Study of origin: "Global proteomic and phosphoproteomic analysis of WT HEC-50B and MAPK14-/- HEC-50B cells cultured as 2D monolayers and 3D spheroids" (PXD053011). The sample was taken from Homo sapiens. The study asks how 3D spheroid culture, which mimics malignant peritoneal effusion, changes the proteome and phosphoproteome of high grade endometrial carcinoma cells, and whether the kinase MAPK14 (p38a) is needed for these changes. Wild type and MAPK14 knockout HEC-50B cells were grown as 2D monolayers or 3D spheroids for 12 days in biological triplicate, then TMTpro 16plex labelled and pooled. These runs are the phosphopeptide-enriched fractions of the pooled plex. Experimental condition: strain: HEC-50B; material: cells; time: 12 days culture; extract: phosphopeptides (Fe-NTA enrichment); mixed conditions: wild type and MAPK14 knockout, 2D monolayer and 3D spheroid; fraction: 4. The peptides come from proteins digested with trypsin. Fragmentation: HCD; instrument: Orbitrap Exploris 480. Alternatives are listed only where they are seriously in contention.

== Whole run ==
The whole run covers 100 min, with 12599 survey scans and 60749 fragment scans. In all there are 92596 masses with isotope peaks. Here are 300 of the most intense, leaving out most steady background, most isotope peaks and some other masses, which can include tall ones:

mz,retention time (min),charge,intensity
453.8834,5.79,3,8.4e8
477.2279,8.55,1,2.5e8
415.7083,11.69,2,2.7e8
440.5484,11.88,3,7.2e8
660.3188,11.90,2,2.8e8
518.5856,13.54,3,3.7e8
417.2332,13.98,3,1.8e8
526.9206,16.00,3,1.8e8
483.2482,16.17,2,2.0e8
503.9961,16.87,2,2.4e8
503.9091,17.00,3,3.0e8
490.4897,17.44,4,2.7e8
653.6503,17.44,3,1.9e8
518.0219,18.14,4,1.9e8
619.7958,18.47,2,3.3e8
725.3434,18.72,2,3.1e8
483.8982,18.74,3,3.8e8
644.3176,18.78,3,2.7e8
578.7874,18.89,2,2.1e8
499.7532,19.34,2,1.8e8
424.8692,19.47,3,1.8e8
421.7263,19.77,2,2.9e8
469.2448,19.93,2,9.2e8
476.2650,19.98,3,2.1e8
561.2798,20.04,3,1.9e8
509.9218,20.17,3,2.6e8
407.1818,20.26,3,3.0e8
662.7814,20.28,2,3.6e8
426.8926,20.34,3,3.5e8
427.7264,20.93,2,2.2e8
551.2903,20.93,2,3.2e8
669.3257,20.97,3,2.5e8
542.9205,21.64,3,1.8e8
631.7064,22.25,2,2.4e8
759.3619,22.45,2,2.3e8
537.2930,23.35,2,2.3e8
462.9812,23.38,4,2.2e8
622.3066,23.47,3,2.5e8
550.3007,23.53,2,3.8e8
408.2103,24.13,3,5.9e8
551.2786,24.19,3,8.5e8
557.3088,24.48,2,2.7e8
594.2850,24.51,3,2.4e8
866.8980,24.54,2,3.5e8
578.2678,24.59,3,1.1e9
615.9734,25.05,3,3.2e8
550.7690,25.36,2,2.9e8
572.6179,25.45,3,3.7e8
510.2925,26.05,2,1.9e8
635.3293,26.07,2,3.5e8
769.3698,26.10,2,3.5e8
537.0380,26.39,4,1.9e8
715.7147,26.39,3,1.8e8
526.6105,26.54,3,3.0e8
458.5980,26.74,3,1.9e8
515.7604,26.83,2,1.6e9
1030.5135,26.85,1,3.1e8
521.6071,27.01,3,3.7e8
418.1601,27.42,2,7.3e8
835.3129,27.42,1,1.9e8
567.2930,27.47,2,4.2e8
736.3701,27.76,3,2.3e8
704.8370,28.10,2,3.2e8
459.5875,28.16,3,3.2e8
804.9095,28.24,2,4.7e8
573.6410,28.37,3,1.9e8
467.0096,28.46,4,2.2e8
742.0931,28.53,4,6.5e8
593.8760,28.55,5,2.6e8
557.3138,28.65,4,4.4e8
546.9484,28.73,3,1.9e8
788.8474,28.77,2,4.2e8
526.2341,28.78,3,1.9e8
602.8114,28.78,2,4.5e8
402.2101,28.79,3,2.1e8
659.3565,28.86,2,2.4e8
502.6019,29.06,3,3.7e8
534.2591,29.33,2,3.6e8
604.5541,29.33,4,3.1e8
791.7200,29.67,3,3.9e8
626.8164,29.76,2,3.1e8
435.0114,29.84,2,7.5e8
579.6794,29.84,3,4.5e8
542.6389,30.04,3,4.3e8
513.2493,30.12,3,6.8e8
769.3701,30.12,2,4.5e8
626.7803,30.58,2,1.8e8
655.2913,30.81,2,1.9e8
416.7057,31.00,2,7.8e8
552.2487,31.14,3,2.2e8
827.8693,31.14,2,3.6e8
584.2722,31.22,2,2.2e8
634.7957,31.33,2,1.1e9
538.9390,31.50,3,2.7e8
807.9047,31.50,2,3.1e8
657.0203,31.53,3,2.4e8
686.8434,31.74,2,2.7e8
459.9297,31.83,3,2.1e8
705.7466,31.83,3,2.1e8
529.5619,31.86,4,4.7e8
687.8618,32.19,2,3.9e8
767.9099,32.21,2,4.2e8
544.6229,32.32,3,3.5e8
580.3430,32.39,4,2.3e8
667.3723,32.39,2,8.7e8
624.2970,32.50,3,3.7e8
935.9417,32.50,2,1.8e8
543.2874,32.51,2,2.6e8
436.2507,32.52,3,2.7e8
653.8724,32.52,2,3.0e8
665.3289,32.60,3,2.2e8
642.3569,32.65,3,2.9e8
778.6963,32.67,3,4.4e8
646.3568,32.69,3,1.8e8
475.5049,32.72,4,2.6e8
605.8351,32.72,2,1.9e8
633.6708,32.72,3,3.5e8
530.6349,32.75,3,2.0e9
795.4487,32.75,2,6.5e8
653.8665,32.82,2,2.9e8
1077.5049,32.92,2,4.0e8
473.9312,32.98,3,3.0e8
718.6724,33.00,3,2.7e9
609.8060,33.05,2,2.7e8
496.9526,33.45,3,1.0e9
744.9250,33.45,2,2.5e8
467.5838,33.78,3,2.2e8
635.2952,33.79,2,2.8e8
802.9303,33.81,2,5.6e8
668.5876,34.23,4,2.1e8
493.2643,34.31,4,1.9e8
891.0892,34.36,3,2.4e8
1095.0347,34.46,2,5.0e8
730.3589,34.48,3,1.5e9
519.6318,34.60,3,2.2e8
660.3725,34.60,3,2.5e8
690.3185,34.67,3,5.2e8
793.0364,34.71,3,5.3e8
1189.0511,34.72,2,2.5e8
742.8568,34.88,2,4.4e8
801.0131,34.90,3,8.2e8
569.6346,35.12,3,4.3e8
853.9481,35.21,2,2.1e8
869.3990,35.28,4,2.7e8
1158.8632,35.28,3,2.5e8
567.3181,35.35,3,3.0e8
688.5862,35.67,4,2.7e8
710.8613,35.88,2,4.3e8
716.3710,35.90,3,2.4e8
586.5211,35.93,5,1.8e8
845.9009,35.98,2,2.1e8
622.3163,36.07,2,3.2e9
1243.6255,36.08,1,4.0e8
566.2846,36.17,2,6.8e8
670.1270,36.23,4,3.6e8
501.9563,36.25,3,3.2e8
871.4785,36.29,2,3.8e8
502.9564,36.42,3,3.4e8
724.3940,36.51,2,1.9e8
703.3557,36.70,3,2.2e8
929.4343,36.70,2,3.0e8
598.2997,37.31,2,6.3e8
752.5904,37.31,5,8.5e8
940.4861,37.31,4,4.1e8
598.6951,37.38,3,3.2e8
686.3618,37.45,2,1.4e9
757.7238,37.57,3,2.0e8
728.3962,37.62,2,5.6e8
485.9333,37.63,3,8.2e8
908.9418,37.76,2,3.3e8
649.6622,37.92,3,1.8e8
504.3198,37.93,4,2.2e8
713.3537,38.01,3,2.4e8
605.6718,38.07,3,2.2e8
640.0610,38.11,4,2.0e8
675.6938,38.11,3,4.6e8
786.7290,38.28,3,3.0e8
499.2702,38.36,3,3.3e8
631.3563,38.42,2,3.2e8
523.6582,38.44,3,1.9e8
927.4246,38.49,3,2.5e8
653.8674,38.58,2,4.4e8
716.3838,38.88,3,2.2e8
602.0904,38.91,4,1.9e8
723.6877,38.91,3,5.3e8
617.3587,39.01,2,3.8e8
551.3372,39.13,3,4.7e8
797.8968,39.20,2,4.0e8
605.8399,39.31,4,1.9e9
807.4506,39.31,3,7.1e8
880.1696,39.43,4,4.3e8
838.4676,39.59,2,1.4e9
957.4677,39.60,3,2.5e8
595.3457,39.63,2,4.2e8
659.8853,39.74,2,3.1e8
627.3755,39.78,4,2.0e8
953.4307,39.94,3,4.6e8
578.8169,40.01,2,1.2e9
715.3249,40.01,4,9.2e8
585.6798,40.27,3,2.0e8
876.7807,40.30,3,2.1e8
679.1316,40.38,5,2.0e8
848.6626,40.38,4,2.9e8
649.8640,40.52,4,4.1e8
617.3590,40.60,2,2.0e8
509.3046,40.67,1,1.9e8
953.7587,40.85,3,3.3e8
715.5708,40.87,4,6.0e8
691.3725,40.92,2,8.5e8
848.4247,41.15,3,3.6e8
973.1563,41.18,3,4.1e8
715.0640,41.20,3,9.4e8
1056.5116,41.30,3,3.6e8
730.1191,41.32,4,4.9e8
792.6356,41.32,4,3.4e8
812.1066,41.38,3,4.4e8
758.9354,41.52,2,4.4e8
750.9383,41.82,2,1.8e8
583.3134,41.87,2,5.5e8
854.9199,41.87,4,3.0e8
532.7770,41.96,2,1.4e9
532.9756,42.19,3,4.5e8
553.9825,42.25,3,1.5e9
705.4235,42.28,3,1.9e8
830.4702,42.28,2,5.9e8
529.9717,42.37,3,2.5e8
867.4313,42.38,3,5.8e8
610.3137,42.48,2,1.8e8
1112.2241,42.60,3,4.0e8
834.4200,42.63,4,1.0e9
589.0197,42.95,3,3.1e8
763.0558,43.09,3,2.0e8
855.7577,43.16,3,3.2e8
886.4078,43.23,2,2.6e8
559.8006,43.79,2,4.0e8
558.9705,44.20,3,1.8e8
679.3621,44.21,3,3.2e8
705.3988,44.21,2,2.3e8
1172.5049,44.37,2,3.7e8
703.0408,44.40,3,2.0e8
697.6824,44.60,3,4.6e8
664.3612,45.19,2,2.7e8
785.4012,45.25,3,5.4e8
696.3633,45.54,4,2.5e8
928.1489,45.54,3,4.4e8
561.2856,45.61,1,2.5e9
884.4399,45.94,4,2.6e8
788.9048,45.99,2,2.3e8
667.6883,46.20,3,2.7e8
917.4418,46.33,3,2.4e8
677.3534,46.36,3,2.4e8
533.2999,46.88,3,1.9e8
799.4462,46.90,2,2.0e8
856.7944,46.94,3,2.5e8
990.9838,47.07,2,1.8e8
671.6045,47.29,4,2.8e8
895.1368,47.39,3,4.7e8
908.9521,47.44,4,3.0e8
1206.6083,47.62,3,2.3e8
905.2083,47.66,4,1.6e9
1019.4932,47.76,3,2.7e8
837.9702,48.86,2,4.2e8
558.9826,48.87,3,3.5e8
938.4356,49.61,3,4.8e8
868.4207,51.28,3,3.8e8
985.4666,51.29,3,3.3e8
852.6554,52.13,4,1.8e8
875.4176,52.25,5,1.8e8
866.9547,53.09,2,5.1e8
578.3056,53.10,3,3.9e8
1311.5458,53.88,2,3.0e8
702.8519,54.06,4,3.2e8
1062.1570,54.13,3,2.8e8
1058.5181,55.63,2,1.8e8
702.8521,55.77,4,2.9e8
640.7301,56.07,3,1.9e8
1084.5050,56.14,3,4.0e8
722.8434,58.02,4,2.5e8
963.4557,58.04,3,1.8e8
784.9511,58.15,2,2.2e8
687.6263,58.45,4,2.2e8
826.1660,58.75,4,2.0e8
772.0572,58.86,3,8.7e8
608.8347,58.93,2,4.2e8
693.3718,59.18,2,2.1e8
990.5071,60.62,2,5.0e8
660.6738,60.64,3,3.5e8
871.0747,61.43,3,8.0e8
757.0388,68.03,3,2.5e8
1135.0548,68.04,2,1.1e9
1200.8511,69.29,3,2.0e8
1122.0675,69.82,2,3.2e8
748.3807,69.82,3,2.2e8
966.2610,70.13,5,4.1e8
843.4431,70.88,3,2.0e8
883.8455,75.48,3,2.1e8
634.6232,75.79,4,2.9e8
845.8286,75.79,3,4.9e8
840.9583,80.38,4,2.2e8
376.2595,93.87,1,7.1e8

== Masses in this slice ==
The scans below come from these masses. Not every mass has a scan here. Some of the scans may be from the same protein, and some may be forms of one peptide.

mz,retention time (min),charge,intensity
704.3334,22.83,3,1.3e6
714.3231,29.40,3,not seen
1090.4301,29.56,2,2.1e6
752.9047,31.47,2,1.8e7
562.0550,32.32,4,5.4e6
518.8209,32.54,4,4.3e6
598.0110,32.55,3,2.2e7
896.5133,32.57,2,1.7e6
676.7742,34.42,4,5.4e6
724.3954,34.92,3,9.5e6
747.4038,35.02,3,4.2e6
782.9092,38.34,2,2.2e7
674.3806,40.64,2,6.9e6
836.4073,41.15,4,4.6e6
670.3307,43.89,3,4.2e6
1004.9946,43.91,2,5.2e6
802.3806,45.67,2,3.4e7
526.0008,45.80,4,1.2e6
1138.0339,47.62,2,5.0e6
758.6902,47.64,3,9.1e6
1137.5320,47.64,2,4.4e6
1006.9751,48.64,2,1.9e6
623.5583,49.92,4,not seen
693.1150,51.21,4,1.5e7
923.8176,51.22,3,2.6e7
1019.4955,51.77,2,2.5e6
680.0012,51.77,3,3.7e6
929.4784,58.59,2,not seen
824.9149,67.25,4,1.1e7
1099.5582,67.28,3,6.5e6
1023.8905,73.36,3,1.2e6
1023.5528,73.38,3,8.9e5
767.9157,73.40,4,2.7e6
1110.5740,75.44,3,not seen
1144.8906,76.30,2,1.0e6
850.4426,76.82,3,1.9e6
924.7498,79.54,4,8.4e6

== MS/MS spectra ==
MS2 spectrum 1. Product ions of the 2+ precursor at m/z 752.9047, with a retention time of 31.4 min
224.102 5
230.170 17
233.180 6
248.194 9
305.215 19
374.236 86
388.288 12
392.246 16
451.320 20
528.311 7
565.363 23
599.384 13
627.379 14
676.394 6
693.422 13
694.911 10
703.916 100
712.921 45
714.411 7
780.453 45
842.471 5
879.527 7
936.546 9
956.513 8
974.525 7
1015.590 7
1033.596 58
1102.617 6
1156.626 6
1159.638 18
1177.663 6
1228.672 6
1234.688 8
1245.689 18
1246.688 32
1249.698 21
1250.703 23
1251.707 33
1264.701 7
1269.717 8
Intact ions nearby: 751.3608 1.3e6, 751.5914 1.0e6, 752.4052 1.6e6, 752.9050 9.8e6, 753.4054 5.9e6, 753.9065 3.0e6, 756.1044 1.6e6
Top hit: unidentified

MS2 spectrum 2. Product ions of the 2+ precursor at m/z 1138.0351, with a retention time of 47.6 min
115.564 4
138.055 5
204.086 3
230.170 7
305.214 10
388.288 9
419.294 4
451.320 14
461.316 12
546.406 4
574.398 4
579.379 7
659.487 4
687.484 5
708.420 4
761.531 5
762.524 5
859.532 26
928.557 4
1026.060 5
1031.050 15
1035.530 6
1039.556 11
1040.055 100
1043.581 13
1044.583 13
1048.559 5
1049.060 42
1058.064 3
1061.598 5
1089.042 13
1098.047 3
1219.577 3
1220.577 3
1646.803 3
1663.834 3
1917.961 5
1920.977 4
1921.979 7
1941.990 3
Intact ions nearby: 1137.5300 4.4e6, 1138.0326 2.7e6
Top hit: (tmtpro)-RLLGDS(ph)DS(ph)EEEQK(tmtpro) via the M+1 peak (confidence 99%)
Peak annotations: 305.214 is whole tag, 451.320 is y1, 461.316 is b1, 546.406 is a2, 574.398 is b2, 579.379 is y2, 659.487 is a3, 687.484 is b3, 708.420 is y3, 859.532 is b5, 928.557 is b6-98, 1035.530 is y6-98, 1043.581 is b7-98, 1044.583 is b7-98 13C

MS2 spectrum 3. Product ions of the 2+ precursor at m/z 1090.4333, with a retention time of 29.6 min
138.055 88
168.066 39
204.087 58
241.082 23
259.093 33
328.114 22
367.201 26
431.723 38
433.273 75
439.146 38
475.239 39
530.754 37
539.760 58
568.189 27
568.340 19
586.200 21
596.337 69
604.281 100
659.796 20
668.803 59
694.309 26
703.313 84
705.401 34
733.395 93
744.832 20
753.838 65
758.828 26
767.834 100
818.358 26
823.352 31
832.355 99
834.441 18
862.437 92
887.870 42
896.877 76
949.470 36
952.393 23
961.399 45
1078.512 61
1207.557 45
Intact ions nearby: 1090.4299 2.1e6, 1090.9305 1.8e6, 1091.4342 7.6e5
Top hit: (tmtpro)-QYHESEEES(ph)EEEEAA (confidence 99%)
Peak annotations: 241.082 is int(EE-18), 259.093 is int(EE), 433.273 is b1, 568.340 is a2, 596.337 is b2, 604.281 is b7^2+, 659.796 is b8-18^2+, 668.803 is b8^2+, 703.313 is b9-98^2+, 705.401 is a3, 733.395 is b3, 767.834 is b10-98^2+, 832.355 is b11-98^2+, 834.441 is a4, 862.437 is b4, 896.877 is b12-98^2+, 949.470 is b5, 961.399 is b13-98^2+, 1078.512 is b6, 1207.557 is b7

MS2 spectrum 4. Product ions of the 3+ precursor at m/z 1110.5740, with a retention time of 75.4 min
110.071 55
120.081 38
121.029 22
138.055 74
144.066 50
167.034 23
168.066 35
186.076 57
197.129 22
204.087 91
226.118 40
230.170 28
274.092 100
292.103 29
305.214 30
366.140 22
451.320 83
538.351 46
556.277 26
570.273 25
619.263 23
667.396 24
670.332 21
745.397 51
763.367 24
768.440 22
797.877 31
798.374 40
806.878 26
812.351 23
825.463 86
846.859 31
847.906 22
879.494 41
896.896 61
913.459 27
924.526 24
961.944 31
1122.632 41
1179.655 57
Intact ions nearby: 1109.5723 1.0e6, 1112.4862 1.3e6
Top hit: (tmtpro)-AGWGS(ph)PC(cam)HLSGESVILLGPTVGTESK(tmtpro) via the M+2 peak (confidence 99%)
Peak annotations: 110.071 is Imm-H, 305.214 is whole tag, 451.320 is y1, 538.351 is y2, 570.273 is b8-98^2+, 619.263 is b8^2+, 667.396 is y3, 670.332 is b10-98^2+, 745.397 is b5-98, 763.367 is b12-98^2+, 768.440 is y4, 806.878 is b13-98^2+, 812.351 is b12^2+, 825.463 is y5, 846.859 is b13-18^2+, 924.526 is y6, 961.944 is b15^2+, 1122.632 is y8, 1179.655 is y9

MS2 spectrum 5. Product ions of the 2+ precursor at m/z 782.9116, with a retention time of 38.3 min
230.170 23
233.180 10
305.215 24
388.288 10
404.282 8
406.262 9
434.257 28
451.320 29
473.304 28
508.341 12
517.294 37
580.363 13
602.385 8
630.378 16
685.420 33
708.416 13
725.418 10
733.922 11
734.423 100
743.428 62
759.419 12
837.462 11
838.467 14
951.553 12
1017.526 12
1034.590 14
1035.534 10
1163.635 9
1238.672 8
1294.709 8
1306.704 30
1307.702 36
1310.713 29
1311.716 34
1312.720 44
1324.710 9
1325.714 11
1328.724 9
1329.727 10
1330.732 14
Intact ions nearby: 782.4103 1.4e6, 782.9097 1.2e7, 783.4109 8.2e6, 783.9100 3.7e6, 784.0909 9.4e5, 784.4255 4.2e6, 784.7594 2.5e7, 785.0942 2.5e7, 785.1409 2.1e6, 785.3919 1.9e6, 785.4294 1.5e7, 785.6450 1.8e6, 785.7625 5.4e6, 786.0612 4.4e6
Top hit: (tmtpro)-ET(ph)IEQEK(tmtpro) (confidence 99%)
Peak annotations: 305.215 is whole tag, 406.262 is a1, 434.257 is b1, 451.320 is y1, 517.294 is b2-98, 580.363 is y2, 630.378 is b3-98, 708.416 is y3, 733.922 is precursor-98^2+, 759.419 is b4-98, 837.462 is y4

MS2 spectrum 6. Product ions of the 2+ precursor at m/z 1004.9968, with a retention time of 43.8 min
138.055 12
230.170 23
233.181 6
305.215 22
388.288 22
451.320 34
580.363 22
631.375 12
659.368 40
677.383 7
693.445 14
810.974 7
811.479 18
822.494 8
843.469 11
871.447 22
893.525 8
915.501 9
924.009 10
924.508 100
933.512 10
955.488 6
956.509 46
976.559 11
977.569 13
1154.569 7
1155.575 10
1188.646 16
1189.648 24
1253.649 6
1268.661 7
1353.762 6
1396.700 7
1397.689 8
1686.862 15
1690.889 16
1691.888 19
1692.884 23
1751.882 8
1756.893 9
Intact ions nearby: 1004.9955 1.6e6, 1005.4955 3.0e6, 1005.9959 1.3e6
Top hit: (ac)-S(ph)DK(tmtpro)PDM(ox)AEIEK(tmtpro) (confidence 99%)
Peak annotations: 305.215 is whole tag, 451.320 is y1, 580.363 is y2, 659.368 is b3-98, 693.445 is y3, 822.494 is y4, 871.447 is b5-98, 893.525 is y5, 976.559 is y6-64, 977.569 is y6-64 13C, 1188.646 is y8-64

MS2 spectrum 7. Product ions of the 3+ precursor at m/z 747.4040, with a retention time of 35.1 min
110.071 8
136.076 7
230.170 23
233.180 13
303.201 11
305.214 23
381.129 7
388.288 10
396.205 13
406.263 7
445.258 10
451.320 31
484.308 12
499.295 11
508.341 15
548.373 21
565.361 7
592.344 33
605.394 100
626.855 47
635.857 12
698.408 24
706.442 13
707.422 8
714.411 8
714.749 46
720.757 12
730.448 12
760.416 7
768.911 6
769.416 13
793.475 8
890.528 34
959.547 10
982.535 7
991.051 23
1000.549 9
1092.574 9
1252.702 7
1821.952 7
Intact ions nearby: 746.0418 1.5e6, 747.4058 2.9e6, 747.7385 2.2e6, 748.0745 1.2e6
Top hit: (tmtpro)-TK(tmtpro)ETDS(ph)PSTPGK(tmtpro) (confidence 99%)
Peak annotations: 303.201 is y3^2+, 305.214 is whole tag, 406.263 is b1, 451.320 is y1, 484.308 is b3^2+, 508.341 is y2, 592.344 is b5^2+, 605.394 is y3, 626.855 is b6-98^2+, 706.442 is y4, 714.749 is precursor-98^3+, 769.416 is b9-98^2+, 793.475 is y5, 890.528 is y6, 959.547 is y7-98, 1252.702 is b6-98

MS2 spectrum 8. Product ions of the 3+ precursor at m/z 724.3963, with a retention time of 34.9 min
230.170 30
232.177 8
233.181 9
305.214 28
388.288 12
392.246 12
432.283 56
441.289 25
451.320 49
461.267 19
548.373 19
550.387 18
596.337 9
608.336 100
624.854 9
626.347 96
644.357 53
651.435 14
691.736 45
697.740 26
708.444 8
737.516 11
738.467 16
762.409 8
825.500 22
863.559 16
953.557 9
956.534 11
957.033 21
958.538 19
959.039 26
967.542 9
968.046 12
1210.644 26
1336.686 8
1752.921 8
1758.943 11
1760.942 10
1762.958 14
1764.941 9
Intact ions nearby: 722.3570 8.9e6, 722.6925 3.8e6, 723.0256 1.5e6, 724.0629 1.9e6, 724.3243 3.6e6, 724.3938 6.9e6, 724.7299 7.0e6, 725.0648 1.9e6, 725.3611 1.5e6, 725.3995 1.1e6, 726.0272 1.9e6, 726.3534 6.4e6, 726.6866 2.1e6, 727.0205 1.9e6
Top hit: (tmtpro)-K(tmtpro)GS(ph)PC(cam)QSSTVK(tmtpro) (confidence 99%)
Peak annotations: 305.214 is whole tag, 432.283 is b3-98^2+, 451.320 is y1, 550.387 is y2, 624.854 is b6-98^2+, 651.435 is y3, 691.736 is precursor-98^3+, 737.516 is b1, 738.467 is y4, 762.409 is b9-98^2+, 825.500 is y5, 863.559 is b3-98, 953.557 is y6, 1210.644 is y8, 1336.686 is y10-98

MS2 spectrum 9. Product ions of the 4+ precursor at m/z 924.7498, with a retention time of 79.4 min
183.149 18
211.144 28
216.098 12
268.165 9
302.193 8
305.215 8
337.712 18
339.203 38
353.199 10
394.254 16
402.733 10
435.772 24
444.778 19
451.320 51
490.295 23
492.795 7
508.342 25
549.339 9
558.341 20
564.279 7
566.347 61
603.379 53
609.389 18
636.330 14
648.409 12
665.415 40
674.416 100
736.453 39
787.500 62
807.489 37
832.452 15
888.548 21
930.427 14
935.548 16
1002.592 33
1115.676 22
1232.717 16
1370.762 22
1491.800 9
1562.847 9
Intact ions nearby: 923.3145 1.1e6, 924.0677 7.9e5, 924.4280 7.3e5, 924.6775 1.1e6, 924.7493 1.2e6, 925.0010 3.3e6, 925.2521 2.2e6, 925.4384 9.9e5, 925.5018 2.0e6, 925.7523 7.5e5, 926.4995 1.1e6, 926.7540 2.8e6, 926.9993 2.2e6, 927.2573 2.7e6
Top hit: (tmtpro)-NAIAITNISSSDAPLQPLVSS(ph)PSLQAAVDK(tmtpro) (confidence 80%); or (tmtpro)-NAIAITNISSSDAPLQPLVS(ph)SPSLQAAVDK(tmtpro) (confidence 20%)
The site of the modification is ambiguous.
Peak annotations (best match): 183.149 is int(PL-28), 211.144 is int(PL), 216.098 is int(TN), 305.215 is whole tag, 339.203 is int(PLQ), 451.320 is y1, 490.295 is b2, 549.339 is int(PLQPL), 566.347 is y2, 603.379 is b3, 648.409 is int(PLQPLV), 665.415 is y3, 674.416 is b4, 736.453 is y4, 787.500 is b5, 807.489 is y5, 888.548 is b6, 935.548 is y6, 1002.592 is b7, 1115.676 is b8, 1232.717 is y9, 1491.800 is b12, 1562.847 is b13

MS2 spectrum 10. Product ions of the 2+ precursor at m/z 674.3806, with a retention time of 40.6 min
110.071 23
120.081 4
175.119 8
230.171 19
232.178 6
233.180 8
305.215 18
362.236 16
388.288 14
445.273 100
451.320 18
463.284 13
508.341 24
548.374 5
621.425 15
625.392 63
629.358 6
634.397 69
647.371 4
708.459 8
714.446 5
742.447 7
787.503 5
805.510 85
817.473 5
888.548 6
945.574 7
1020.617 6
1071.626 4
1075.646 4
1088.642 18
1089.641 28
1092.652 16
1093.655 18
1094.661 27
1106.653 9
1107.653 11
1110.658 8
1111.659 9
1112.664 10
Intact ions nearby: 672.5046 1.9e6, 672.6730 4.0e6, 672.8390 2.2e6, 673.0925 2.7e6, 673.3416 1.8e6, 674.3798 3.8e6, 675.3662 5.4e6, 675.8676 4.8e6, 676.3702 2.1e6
Top hit: (tmtpro)-GT(ph)PSLGK(tmtpro) (confidence 95%)
Peak annotations: 305.215 is whole tag, 362.236 is b1, 445.273 is b2-98, 451.320 is y1, 508.341 is y2, 621.425 is y3, 625.392 is precursor-98^2+, 629.358 is b4-98, 708.459 is y4, 742.447 is b5-98, 787.503 is y5-18, 805.510 is y5, 888.548 is y6-98

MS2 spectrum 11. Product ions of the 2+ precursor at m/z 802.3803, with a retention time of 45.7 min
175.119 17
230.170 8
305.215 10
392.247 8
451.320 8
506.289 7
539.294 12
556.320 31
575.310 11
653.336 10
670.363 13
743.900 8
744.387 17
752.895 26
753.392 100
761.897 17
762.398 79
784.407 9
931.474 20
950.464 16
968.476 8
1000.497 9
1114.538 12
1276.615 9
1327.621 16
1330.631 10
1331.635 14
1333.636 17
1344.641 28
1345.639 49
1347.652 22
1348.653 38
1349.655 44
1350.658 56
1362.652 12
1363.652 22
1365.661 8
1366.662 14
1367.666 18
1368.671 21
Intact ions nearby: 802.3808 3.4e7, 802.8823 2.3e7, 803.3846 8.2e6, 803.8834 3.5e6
Top hit: (tmtpro)-SNS(ph)FNNPLGNR (confidence 99%)
Peak annotations: 175.119 is y1, 305.215 is whole tag, 392.247 is b1, 506.289 is b2, 539.294 is y5-17, 556.320 is y5, 575.310 is b3-98, 653.336 is y6-17, 670.363 is y6, 753.392 is precursor-98^2+, 784.407 is y7, 931.474 is y8, 950.464 is b6-98, 1000.497 is y9-98, 1114.538 is y10-98

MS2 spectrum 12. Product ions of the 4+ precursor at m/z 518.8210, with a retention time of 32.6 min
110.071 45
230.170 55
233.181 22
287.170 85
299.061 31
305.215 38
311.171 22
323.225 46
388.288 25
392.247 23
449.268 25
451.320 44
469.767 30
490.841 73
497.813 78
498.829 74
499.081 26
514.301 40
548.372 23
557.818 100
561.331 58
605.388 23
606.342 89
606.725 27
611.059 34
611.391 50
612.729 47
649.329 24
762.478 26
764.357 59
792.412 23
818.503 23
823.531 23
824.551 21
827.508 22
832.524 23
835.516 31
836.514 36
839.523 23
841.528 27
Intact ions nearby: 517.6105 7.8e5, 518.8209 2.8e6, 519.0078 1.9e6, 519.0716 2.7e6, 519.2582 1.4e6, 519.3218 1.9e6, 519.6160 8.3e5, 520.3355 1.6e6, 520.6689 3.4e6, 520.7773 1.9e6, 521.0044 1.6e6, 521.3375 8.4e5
Top hit: (tmtpro)-K(tmtpro)STS(ph)PK(tmtpro)K(tmtpro) (confidence 75%); or (tmtpro)-K(tmtpro)ST(ph)SPK(tmtpro)K(tmtpro) (confidence 15%)
The site of the modification is ambiguous.
Peak annotations (best match): 305.215 is whole tag, 451.320 is y1, 490.841 is y3^2+, 497.813 is b4-98^2+, 762.478 is b6-98^2+, 824.551 is b2

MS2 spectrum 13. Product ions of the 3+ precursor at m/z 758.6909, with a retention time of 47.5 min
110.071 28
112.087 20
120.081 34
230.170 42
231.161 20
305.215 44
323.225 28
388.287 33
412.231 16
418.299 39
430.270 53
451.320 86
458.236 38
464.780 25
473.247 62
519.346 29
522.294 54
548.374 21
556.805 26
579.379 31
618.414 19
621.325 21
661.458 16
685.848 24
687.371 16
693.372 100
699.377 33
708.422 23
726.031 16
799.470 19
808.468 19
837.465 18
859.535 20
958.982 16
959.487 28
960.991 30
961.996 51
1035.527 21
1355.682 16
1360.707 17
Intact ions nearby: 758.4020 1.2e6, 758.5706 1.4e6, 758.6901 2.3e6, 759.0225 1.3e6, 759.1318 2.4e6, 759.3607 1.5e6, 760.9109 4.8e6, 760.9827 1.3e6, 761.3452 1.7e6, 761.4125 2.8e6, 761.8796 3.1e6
Top hit: (tmtpro)-RLLGDS(ph)DS(ph)EEEQK(tmtpro) (confidence 99%)
Peak annotations: 112.087 is Imm-R-17, 231.161 is b1^2+, 305.215 is whole tag, 430.270 is b5^2+, 451.320 is y1, 464.780 is b6-98^2+, 522.294 is b7-98^2+, 579.379 is y2, 708.422 is y3, 726.031 is precursor-98^3+, 837.465 is y4, 859.535 is b5, 1035.527 is y6-98

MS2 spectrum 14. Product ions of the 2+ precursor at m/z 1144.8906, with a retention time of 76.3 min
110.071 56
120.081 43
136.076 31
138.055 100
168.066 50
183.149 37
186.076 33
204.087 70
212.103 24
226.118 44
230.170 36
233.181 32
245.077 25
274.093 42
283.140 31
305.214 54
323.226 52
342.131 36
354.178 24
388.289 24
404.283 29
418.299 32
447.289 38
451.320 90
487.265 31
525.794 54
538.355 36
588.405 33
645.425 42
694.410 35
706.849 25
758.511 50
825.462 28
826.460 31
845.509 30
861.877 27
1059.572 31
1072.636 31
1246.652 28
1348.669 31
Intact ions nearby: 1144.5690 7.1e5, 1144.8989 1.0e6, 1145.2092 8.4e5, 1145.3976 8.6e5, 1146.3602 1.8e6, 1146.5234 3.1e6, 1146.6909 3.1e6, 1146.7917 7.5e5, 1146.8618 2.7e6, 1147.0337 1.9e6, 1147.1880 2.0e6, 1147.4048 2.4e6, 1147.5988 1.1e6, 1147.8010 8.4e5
Top hit: unidentified

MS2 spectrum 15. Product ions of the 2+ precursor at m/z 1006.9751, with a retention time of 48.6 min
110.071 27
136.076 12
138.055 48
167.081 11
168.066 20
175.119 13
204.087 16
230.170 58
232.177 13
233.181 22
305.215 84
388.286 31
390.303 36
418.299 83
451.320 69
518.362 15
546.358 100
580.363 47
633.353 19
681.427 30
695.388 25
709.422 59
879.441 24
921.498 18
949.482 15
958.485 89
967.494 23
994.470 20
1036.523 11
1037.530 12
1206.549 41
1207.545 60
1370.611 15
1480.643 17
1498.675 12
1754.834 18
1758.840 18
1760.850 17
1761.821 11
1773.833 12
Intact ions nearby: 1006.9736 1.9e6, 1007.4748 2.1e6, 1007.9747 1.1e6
Top hit: (tmtpro)-LQYPDDS(ph)DDEK(tmtpro) (confidence 99%)
Peak annotations: 136.076 is Imm-Y, 305.215 is whole tag, 390.303 is a1, 418.299 is b1, 451.320 is y1, 518.362 is a2, 546.358 is b2, 580.363 is y2, 681.427 is a3, 695.388 is y3, 709.422 is b3, 879.441 is y5-98, 921.498 is b5, 994.470 is y6-98, 1036.523 is b6, 1037.530 is b6 13C, 1206.549 is y8-98, 1207.545 is y8-98 13C

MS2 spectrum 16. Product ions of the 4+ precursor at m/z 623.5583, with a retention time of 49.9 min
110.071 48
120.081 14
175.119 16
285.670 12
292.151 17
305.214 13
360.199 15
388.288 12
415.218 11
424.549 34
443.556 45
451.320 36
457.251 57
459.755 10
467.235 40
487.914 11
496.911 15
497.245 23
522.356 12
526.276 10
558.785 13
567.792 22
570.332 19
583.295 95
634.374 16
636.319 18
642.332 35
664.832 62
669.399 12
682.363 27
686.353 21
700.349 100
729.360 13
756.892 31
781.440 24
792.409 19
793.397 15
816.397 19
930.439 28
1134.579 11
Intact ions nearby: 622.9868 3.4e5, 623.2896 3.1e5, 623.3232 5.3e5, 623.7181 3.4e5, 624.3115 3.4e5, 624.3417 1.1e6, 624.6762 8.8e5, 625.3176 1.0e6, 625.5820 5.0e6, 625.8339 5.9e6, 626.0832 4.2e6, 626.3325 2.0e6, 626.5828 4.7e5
Top hit: (tmtpro)-ESLFHSEHGALAQVGS(ph)PGAGR (confidence 99%)
Peak annotations: 110.071 is Imm-H, 120.081 is Imm-F, 175.119 is y1, 292.151 is y7-98^2+, 305.214 is whole tag, 360.199 is y4, 424.549 is b8^3+, 443.556 is b9^3+, 457.251 is y5, 459.755 is b5^2+, 467.235 is b10^3+, 526.276 is y6-98, 558.785 is b7-18^2+, 567.792 is b7^2+, 583.295 is y7-98, 634.374 is b3, 636.319 is b8^2+, 664.832 is b9^2+, 682.363 is y8-98, 700.349 is b10^2+, 756.892 is b11^2+, 781.440 is b4, 792.409 is b12^2+, 1134.579 is b7

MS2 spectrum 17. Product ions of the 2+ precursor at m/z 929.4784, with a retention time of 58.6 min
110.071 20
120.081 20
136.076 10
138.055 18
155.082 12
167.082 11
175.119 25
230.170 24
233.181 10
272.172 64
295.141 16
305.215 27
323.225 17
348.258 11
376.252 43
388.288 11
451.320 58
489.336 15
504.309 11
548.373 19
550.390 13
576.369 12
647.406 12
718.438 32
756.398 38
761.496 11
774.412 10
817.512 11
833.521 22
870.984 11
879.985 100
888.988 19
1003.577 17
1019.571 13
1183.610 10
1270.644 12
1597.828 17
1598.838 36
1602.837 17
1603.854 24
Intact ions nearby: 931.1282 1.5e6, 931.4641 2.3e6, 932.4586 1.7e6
Top hit: (tmtpro)-ALSAAVADSLTNS(ph)PR via the M+1 peak (confidence 85%); or (tmtpro)-ALSAAVADS(ph)LTNSPR via the M+1 peak (confidence 10%)
The site of the modification is ambiguous.
Peak annotations (best match): 175.119 is y1, 272.172 is y2, 305.215 is whole tag, 348.258 is a1, 376.252 is b1, 489.336 is b2, 548.373 is a3, 576.369 is b3, 647.406 is b4, 718.438 is b5, 756.398 is y7-98, 817.512 is b6, 879.985 is precursor-98^2+, 1003.577 is b8, 1183.610 is y12-98, 1270.644 is y13-98

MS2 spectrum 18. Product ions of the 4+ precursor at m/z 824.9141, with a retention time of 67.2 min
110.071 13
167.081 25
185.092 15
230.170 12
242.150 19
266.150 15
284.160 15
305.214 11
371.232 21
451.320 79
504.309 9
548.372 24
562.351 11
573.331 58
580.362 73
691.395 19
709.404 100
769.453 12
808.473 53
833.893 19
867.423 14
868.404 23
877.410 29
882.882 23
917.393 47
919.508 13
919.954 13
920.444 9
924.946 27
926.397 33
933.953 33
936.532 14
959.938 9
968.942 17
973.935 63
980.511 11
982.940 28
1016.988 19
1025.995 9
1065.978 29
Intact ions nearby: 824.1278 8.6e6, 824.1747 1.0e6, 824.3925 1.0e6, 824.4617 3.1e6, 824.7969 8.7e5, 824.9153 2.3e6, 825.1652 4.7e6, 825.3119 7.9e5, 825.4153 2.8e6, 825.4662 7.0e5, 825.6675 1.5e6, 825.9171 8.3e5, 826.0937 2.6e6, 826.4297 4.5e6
Top hit: (tmtpro)-GAAS(ph)PVLQEDHC(cam)DSLPSVLQVEEK(tmtpro) (confidence 99%)
Peak annotations: 110.071 is Imm-H, 167.081 is int(PS-18), 185.092 is int(PS), 242.150 is int(LQ), 266.150 is int(PSV-18), 284.160 is int(PSV), 305.214 is whole tag, 451.320 is y1, 504.309 is b3, 562.351 is y2-18, 573.331 is b4-98, 580.362 is y2, 691.395 is y3-18, 709.404 is y3, 769.453 is b6-98, 808.473 is y4, 833.893 is b13-98^2+, 867.423 is b6, 877.410 is b14-98^2+, 882.882 is b13^2+, 917.393 is b14-18^2+, 919.508 is y5-17, 926.397 is b14^2+, 933.953 is b15-98^2+, 936.532 is y5, 973.935 is b15-18^2+, 980.511 is b7, 982.940 is b15^2+, 1025.995 is b17-98^2+, 1065.978 is b17-18^2+

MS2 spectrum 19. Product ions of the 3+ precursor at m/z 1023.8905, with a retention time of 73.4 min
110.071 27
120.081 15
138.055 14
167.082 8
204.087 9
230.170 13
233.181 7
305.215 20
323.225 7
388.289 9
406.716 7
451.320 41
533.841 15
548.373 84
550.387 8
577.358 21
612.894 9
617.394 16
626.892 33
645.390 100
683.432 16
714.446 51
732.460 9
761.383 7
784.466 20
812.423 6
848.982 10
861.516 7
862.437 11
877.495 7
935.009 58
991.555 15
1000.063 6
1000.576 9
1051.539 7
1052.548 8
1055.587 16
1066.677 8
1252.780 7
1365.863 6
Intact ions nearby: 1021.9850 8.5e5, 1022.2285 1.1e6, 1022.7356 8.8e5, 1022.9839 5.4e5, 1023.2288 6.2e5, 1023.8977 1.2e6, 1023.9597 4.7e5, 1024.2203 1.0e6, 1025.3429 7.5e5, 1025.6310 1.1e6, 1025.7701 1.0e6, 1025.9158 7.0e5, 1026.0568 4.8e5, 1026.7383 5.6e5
Top hit: (tmtpro)-SK(tmtpro)LESVISDEGDLQFPS(ph)PK(tmtpro) via the M+1 peak (confidence 99%)
Peak annotations: 120.081 is Imm-F, 305.215 is whole tag, 406.716 is y4^2+, 451.320 is y1, 533.841 is b4^2+, 548.373 is y2, 577.358 is b5^2+, 617.394 is y3-98, 626.892 is b6^2+, 683.432 is b7^2+, 714.446 is y4-98, 784.466 is b9^2+, 812.423 is y4, 848.982 is b10^2+, 861.516 is y5-98, 877.495 is b11^2+, 935.009 is b12^2+, 991.555 is b13^2+, 1055.587 is b14^2+, 1066.677 is b4, 1252.780 is b6, 1365.863 is b7

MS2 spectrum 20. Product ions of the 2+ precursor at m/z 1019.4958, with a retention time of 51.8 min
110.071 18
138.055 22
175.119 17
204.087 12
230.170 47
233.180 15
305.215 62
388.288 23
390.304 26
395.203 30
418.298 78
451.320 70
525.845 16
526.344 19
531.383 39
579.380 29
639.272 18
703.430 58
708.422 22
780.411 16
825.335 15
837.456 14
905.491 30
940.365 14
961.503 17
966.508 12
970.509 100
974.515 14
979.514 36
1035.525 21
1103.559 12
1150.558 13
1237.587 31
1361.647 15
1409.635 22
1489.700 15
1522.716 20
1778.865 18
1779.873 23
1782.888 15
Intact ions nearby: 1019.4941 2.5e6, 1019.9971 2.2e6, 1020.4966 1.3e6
Relative to scan 13, this peptide measures about 236.07 Da lighter. The peaks in common include scan 13's y1, y2, y3 and y4.
Top hit: (tmtpro)-LLGDSDS(ph)EEEQK(tmtpro) (confidence 99%)
Peak annotations: 305.215 is whole tag, 390.304 is a1, 418.298 is b1, 451.320 is y1, 531.383 is b2, 579.380 is y2, 703.430 is b4, 708.422 is y3, 837.456 is y4, 905.491 is b6, 966.508 is y5, 970.509 is precursor-98^2+, 974.515 is b7-98, 1035.525 is y6-98, 1103.559 is b8-98, 1150.558 is y7-98, 1237.587 is y8-98, 1361.647 is b10-98, 1409.635 is y10-98, 1489.700 is b11-98, 1522.716 is y11-98

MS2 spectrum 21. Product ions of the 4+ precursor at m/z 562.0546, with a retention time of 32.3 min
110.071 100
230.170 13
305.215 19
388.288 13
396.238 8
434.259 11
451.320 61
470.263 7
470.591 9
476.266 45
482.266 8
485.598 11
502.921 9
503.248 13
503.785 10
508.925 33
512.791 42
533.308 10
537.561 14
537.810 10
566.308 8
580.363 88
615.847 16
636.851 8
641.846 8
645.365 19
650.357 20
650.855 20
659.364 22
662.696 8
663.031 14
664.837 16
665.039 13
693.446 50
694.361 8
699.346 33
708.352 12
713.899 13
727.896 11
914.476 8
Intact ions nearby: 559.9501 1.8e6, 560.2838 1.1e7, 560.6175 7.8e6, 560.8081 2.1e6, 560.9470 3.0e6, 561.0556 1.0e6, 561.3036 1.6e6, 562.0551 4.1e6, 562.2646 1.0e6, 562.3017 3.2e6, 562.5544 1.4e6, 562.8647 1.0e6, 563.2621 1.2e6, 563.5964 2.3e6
Top hit: (tmtpro)-ES(ph)RRSLTNSHLEK(tmtpro) (confidence 45%); or (tmtpro)-ESRRS(ph)LTNSHLEK(tmtpro) (confidence 40%); or (tmtpro)-ESRRSLT(ph)NSHLEK(tmtpro) (confidence 15%)
The site of the modification is ambiguous.
Peak annotations (best match): 110.071 is Imm-H, 305.215 is whole tag, 434.259 is b1, 451.320 is y1, 537.561 is precursor-98^4+, 537.810 is precursor-98^4+ 13C, 580.363 is y2, 615.847 is b8-98^2+, 659.364 is b9-98^2+, 664.837 is b8^2+, 693.446 is y3, 699.346 is b9-18^2+, 708.352 is b9^2+, 727.896 is b10-98^2+

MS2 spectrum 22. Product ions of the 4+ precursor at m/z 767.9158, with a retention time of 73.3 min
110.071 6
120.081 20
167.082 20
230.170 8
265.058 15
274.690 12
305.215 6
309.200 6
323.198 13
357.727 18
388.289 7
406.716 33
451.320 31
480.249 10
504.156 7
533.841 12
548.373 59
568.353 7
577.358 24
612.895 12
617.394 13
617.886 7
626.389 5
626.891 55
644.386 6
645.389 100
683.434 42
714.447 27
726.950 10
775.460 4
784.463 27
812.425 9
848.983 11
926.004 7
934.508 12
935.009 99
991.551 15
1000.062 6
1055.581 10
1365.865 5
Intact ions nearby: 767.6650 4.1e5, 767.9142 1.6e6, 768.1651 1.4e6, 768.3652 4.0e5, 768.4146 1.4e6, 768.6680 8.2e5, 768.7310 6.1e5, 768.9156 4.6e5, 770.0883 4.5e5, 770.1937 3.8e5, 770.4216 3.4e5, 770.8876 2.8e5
Top hit: (tmtpro)-SK(tmtpro)LESVISDEGDLQFPS(ph)PK(tmtpro) (confidence 99%)
Peak annotations: 120.081 is Imm-F, 265.058 is int(PS(ph)), 274.690 is y2^2+, 305.215 is whole tag, 309.200 is y3-98^2+, 357.727 is y4-98^2+, 406.716 is y4^2+, 451.320 is y1, 480.249 is y5^2+, 533.841 is b4^2+, 548.373 is y2, 568.353 is b5-18^2+, 577.358 is b5^2+, 617.394 is y3-98, 617.886 is b6-18^2+, 626.891 is b6^2+, 683.434 is b7^2+, 714.447 is y4-98, 726.950 is b8^2+, 775.460 is b9-18^2+, 784.463 is b9^2+, 812.425 is y4, 848.983 is b10^2+, 926.004 is b12-18^2+, 935.009 is b12^2+, 991.551 is b13^2+, 1055.581 is b14^2+, 1365.865 is b7

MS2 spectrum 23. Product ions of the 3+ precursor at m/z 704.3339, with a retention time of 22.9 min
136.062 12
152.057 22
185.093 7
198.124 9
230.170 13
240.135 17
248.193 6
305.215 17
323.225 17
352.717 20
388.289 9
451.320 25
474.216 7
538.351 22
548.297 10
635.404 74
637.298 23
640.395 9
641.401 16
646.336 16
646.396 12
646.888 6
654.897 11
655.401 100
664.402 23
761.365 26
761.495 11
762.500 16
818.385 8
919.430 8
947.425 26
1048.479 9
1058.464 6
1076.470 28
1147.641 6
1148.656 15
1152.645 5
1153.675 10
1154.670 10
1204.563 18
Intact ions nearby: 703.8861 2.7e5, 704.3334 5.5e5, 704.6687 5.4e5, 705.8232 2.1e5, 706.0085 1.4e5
Top hit: unassigned

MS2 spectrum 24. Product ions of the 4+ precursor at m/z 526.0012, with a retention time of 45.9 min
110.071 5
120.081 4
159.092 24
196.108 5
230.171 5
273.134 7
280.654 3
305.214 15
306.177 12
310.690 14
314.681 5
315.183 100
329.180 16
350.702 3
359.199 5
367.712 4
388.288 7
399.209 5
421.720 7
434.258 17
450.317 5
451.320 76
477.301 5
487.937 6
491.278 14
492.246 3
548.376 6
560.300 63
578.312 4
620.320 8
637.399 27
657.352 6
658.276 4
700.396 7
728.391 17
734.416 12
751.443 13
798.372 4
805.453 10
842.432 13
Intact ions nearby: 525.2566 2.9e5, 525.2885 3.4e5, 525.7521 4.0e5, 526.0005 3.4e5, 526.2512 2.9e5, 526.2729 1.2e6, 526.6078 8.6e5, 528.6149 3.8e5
Top hit: (tmtpro)-TAHNNNS(ph)S(ph)RFGK(tmtpro) (confidence 90%)
Peak annotations: 110.071 is Imm-H, 120.081 is Imm-F, 421.720 is b5^2+, 700.396 is a4, 728.391 is b4, 842.432 is b5

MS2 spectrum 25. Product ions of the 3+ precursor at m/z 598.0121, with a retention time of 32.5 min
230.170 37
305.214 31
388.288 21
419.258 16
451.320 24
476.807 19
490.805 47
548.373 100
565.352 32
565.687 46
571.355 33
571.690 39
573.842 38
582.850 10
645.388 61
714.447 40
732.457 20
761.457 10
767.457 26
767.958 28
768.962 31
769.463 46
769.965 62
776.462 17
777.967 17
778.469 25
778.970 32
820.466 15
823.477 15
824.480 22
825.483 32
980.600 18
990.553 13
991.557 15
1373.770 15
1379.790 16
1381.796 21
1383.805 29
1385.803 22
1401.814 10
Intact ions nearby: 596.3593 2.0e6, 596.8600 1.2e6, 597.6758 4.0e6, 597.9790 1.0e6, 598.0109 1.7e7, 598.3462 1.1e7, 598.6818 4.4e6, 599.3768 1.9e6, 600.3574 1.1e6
Top hit: (tmtpro)-NK(tmtpro)EPS(ph)PK(tmtpro) (confidence 95%)
Peak annotations: 305.214 is whole tag, 419.258 is b1, 451.320 is y1, 490.805 is b3^2+, 548.373 is y2, 565.352 is precursor-98^3+, 565.687 is precursor-98^3+ 13C, 573.842 is b5-98^2+, 714.447 is y4-98, 980.600 is b3, 1373.770 is y6

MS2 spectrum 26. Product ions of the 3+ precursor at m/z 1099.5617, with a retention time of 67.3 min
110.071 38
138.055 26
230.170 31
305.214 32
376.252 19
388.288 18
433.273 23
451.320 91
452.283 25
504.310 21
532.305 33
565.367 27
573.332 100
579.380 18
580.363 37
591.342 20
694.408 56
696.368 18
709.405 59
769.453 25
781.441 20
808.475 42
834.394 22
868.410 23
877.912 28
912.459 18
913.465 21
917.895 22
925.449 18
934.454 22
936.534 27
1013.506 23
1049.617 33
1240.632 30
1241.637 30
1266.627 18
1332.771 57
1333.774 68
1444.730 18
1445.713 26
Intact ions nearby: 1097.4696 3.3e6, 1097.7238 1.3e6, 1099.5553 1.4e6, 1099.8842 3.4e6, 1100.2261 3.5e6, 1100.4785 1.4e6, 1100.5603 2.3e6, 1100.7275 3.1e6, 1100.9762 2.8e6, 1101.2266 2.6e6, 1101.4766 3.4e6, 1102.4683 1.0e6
Same neutral mass as scan 18, at another charge and at about the same time. The peaks in common include scan 18's b3, y1, y2, y3, y4 and y5.
Top hit: (tmtpro)-GAAS(ph)PVLQEDHC(cam)DSLPSVLQVEEK(tmtpro) (confidence 90%)
Peak annotations: 110.071 is Imm-H, 305.214 is whole tag, 433.273 is b2, 451.320 is y1, 504.310 is b3, 573.332 is b4-98, 580.363 is y2, 696.368 is b11-98^2+, 709.405 is y3, 769.453 is b6-98, 808.475 is y4, 917.895 is b14-17^2+, 936.534 is y5, 1049.617 is y6, 1332.771 is y9, 1333.774 is y9 13C

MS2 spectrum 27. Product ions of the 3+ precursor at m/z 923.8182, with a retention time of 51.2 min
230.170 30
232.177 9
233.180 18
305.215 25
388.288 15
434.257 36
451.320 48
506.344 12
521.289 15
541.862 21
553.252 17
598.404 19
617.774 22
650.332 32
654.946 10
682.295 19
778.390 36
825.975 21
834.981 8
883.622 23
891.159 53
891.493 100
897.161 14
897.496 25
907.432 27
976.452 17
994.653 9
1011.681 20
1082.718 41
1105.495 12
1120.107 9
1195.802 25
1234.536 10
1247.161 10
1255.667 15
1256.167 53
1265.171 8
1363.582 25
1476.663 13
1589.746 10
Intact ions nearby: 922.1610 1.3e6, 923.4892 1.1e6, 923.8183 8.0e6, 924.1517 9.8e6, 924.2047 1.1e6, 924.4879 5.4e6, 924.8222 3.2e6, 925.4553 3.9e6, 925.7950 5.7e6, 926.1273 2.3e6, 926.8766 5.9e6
Top hit: (tmtpro)-ESEQES(ph)EEEILAQK(tmtpro)K(tmtpro) (confidence 99%)
Peak annotations: 305.215 is whole tag, 434.257 is b1, 451.320 is y1, 506.344 is y3^2+, 521.289 is b2, 541.862 is y4^2+, 598.404 is y5^2+, 650.332 is b3, 654.946 is y6^2+, 778.390 is b4, 883.622 is y2, 891.159 is precursor-98^3+, 891.493 is precursor-98^3+ 13C, 907.432 is b5, 976.452 is b6-98, 994.653 is y3-17, 1011.681 is y3, 1082.718 is y4, 1105.495 is b7-98, 1195.802 is y5, 1234.536 is b8-98, 1363.582 is b9-98, 1476.663 is b10-98, 1589.746 is b11-98

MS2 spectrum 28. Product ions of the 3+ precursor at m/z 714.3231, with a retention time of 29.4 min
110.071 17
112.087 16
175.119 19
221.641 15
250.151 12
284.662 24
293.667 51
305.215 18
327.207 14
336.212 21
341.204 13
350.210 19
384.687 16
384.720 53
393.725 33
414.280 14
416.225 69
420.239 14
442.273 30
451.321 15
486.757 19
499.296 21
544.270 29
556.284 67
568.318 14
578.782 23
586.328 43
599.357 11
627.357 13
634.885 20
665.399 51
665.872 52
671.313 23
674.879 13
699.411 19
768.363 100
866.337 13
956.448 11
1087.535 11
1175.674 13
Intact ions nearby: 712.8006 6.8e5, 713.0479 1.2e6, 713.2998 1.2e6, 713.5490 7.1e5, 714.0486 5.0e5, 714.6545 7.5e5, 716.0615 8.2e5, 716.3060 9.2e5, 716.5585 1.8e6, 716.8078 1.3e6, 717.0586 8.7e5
Top hit: (tmtpro)-HGSLSADDSTPDAS(ph)PGSR (confidence 99%)
Peak annotations: 110.071 is Imm-H, 112.087 is Imm-R-17, 175.119 is y1, 221.641 is b1^2+, 250.151 is b2^2+, 284.662 is b3-18^2+, 293.667 is b3^2+, 305.215 is whole tag, 341.204 is b4-18^2+, 350.210 is b4^2+, 384.687 is y8-98^2+, 384.720 is b5-18^2+, 393.725 is b5^2+, 414.280 is a1, 416.225 is y4, 420.239 is b6-18^2+, 442.273 is b1, 486.757 is b7^2+, 499.296 is b2, 544.270 is b8^2+, 556.284 is y6-98, 568.318 is b3-18, 578.782 is b9-18^2+, 586.328 is b3, 671.313 is y7-98, 699.411 is b4, 768.363 is y8-98, 866.337 is y8, 956.448 is y10-98, 1087.535 is b8

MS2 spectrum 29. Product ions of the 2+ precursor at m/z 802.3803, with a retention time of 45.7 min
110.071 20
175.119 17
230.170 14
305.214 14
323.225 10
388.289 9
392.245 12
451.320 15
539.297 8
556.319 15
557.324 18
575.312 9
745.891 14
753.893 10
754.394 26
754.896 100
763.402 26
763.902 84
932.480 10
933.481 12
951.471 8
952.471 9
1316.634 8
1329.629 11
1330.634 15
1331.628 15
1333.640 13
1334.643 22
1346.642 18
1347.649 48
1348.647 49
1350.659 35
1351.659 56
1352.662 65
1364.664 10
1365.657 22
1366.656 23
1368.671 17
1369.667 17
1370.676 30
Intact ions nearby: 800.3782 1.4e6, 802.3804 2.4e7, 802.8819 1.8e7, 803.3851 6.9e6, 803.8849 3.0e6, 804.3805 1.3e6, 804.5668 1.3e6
Same precursor as scan 11 and at about the same time. Shared peaks include that scan's b1, y1 and y5.
Top hit: (tmtpro)-SNS(ph)FNNPLGNR (confidence 85%); or something else (confidence 15%)
Peak annotations: 175.119 is y1, 305.214 is whole tag, 392.245 is b1, 539.297 is y5-17, 556.319 is y5, 575.312 is b3-98

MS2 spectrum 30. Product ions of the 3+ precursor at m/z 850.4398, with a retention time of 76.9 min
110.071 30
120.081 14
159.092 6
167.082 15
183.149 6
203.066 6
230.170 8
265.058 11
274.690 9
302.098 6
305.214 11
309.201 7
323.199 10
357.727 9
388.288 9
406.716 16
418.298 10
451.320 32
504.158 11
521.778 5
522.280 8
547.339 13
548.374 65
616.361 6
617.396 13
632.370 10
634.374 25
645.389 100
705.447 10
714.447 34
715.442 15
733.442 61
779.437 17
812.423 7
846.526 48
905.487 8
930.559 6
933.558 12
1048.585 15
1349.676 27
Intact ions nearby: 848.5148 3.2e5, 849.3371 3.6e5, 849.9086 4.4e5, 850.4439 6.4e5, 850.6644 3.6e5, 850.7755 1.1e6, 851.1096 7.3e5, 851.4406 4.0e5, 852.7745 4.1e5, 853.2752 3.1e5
Against scan 22, the neutral mass is about 519.34 Da lighter. The peaks in common include scan 22's y1, y2, y2^2+, y4 and y4^2+. Shifted by that mass: that scan's b7 to 846.526 (b5 here).
Top hit: (tmtpro)-LESVISDEGDLQFPS(ph)PK(tmtpro) (confidence 99%)
Peak annotations: 120.081 is Imm-F, 203.066 is int(SD), 265.058 is int(PS(ph)), 274.690 is y2^2+, 302.098 is int(DEG), 305.214 is whole tag, 309.201 is y3-98^2+, 357.727 is y4-98^2+, 406.716 is y4^2+, 418.298 is b1, 451.320 is y1, 547.339 is b2, 548.374 is y2, 616.361 is b3-18, 617.396 is y3-98, 634.374 is b3, 705.447 is a4, 714.447 is y4-98, 733.442 is b4, 812.423 is y4, 846.526 is b5, 933.558 is b6, 1048.585 is b7, 1349.676 is b10

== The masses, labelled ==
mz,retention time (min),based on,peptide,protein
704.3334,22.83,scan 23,unknown,-
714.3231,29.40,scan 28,(tmtpro)-HGSLSADDSTPDAS(ph)PGSR,C2CD4C
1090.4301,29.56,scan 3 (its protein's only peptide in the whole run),(tmtpro)-QYHESEEES(ph)EEEEAA,EIF1AD (rests on one peptide)
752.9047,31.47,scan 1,unknown,-
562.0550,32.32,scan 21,(tmtpro)-ES(ph)RRSLTNSHLEK(tmtpro) (site uncertain),SLC38A1
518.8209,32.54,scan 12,(tmtpro)-K(tmtpro)STS(ph)PK(tmtpro)K(tmtpro) (site uncertain),SMAP1
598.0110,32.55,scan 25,(tmtpro)-NK(tmtpro)EPS(ph)PK(tmtpro),MYO9A
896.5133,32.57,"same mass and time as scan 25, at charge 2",(tmtpro)-NK(tmtpro)EPS(ph)PK(tmtpro),MYO9A
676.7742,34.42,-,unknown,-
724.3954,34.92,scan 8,(tmtpro)-K(tmtpro)GS(ph)PC(cam)QSSTVK(tmtpro),MYO9A
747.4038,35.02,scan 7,(tmtpro)-TK(tmtpro)ETDS(ph)PSTPGK(tmtpro),RAI1
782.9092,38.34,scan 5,(tmtpro)-ET(ph)IEQEK(tmtpro),TMSB4X (or a close relative)
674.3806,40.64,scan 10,(tmtpro)-GT(ph)PSLGK(tmtpro),HIRIP3
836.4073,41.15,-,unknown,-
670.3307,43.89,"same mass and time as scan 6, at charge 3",(ac)-S(ph)DK(tmtpro)PDM(ox)AEIEK(tmtpro),TMSB4X
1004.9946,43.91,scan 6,(ac)-S(ph)DK(tmtpro)PDM(ox)AEIEK(tmtpro),TMSB4X
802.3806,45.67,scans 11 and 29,(tmtpro)-SNS(ph)FNNPLGNR,LATS1
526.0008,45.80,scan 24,(tmtpro)-TAHNNNS(ph)S(ph)RFGK(tmtpro),MYO9A (or a close relative)
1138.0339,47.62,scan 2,(tmtpro)-RLLGDS(ph)DS(ph)EEEQK(tmtpro) via the M+1 peak,HIRIP3
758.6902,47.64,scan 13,(tmtpro)-RLLGDS(ph)DS(ph)EEEQK(tmtpro),HIRIP3
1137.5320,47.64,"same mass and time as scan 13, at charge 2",(tmtpro)-RLLGDS(ph)DS(ph)EEEQK(tmtpro),HIRIP3
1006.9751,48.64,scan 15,(tmtpro)-LQYPDDS(ph)DDEK(tmtpro),NECTIN1
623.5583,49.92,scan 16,(tmtpro)-ESLFHSEHGALAQVGS(ph)PGAGR,C2CD4C
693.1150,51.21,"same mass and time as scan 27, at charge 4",(tmtpro)-ESEQES(ph)EEEILAQK(tmtpro)K(tmtpro),HIRIP3
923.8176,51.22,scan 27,(tmtpro)-ESEQES(ph)EEEILAQK(tmtpro)K(tmtpro),HIRIP3
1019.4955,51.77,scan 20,(tmtpro)-LLGDSDS(ph)EEEQK(tmtpro),HIRIP3
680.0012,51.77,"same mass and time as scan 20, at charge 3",(tmtpro)-LLGDSDS(ph)EEEQK(tmtpro),HIRIP3
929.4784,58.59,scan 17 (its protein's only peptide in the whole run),(tmtpro)-ALSAAVADSLTNS(ph)PR via the M+1 peak (site uncertain),GSE1 (rests on one peptide)
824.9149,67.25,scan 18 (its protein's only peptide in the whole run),(tmtpro)-GAAS(ph)PVLQEDHC(cam)DSLPSVLQVEEK(tmtpro),JMY (rests on one peptide)
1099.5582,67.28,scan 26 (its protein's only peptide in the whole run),(tmtpro)-GAAS(ph)PVLQEDHC(cam)DSLPSVLQVEEK(tmtpro),JMY (rests on one peptide)
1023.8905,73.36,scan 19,(tmtpro)-SK(tmtpro)LESVISDEGDLQFPS(ph)PK(tmtpro) via the M+1 peak,MYO9A
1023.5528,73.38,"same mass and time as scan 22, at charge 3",(tmtpro)-SK(tmtpro)LESVISDEGDLQFPS(ph)PK(tmtpro),MYO9A
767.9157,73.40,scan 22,(tmtpro)-SK(tmtpro)LESVISDEGDLQFPS(ph)PK(tmtpro),MYO9A
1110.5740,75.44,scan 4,(tmtpro)-AGWGS(ph)PC(cam)HLSGESVILLGPTVGTESK(tmtpro) via the M+2 peak,RAI1
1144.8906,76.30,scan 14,unknown,-
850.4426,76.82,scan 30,(tmtpro)-LESVISDEGDLQFPS(ph)PK(tmtpro),MYO9A
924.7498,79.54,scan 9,(tmtpro)-NAIAITNISSSDAPLQPLVSS(ph)PSLQAAVDK(tmtpro) (site uncertain),SMAP1

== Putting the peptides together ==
- Scans 2, 10, 13, 20 and 27: 4 peptides of HIRA-interacting protein 3 (HIRIP3, Q9BW71). These scans cover residues 222-236, 284-296 and 470-476 of its 556 residues.
- Scans 4 and 7: 2 peptides of Retinoic acid-induced protein 1 (RAI1, Q7Z5J4). These scans cover residues 912-937 and 1128-1139 of its 1906 residues.
- Scans 5 and 6: 2 peptides of Thymosin beta-4 (TMSB4X, P62328). These scans cover residues 2-12 and 33-39 of its 44 residues. 1 of the peptides could also come from a close relative.
- Scans 8, 19, 22, 24, 25 and 30: 5 peptides of Unconventional myosin-IXa (MYO9A, B2RTY4). These scans cover residues 287-298, 1342-1360, 1608-1618 and 1825-1831 of its 2548 residues. 1 of the peptides could also come from a close relative.
- Scans 9 and 12: 2 peptides of Stromal membrane-associated protein 1 (SMAP1, Q8IYB5). These scans cover residues 132-161 and 204-210 of its 467 residues.
- Scans 16 and 28: 2 peptides of C2 calcium-dependent domain-containing protein 4C (C2CD4C, Q8TF44). These scans cover residues 163-183 and 260-277 of its 421 residues.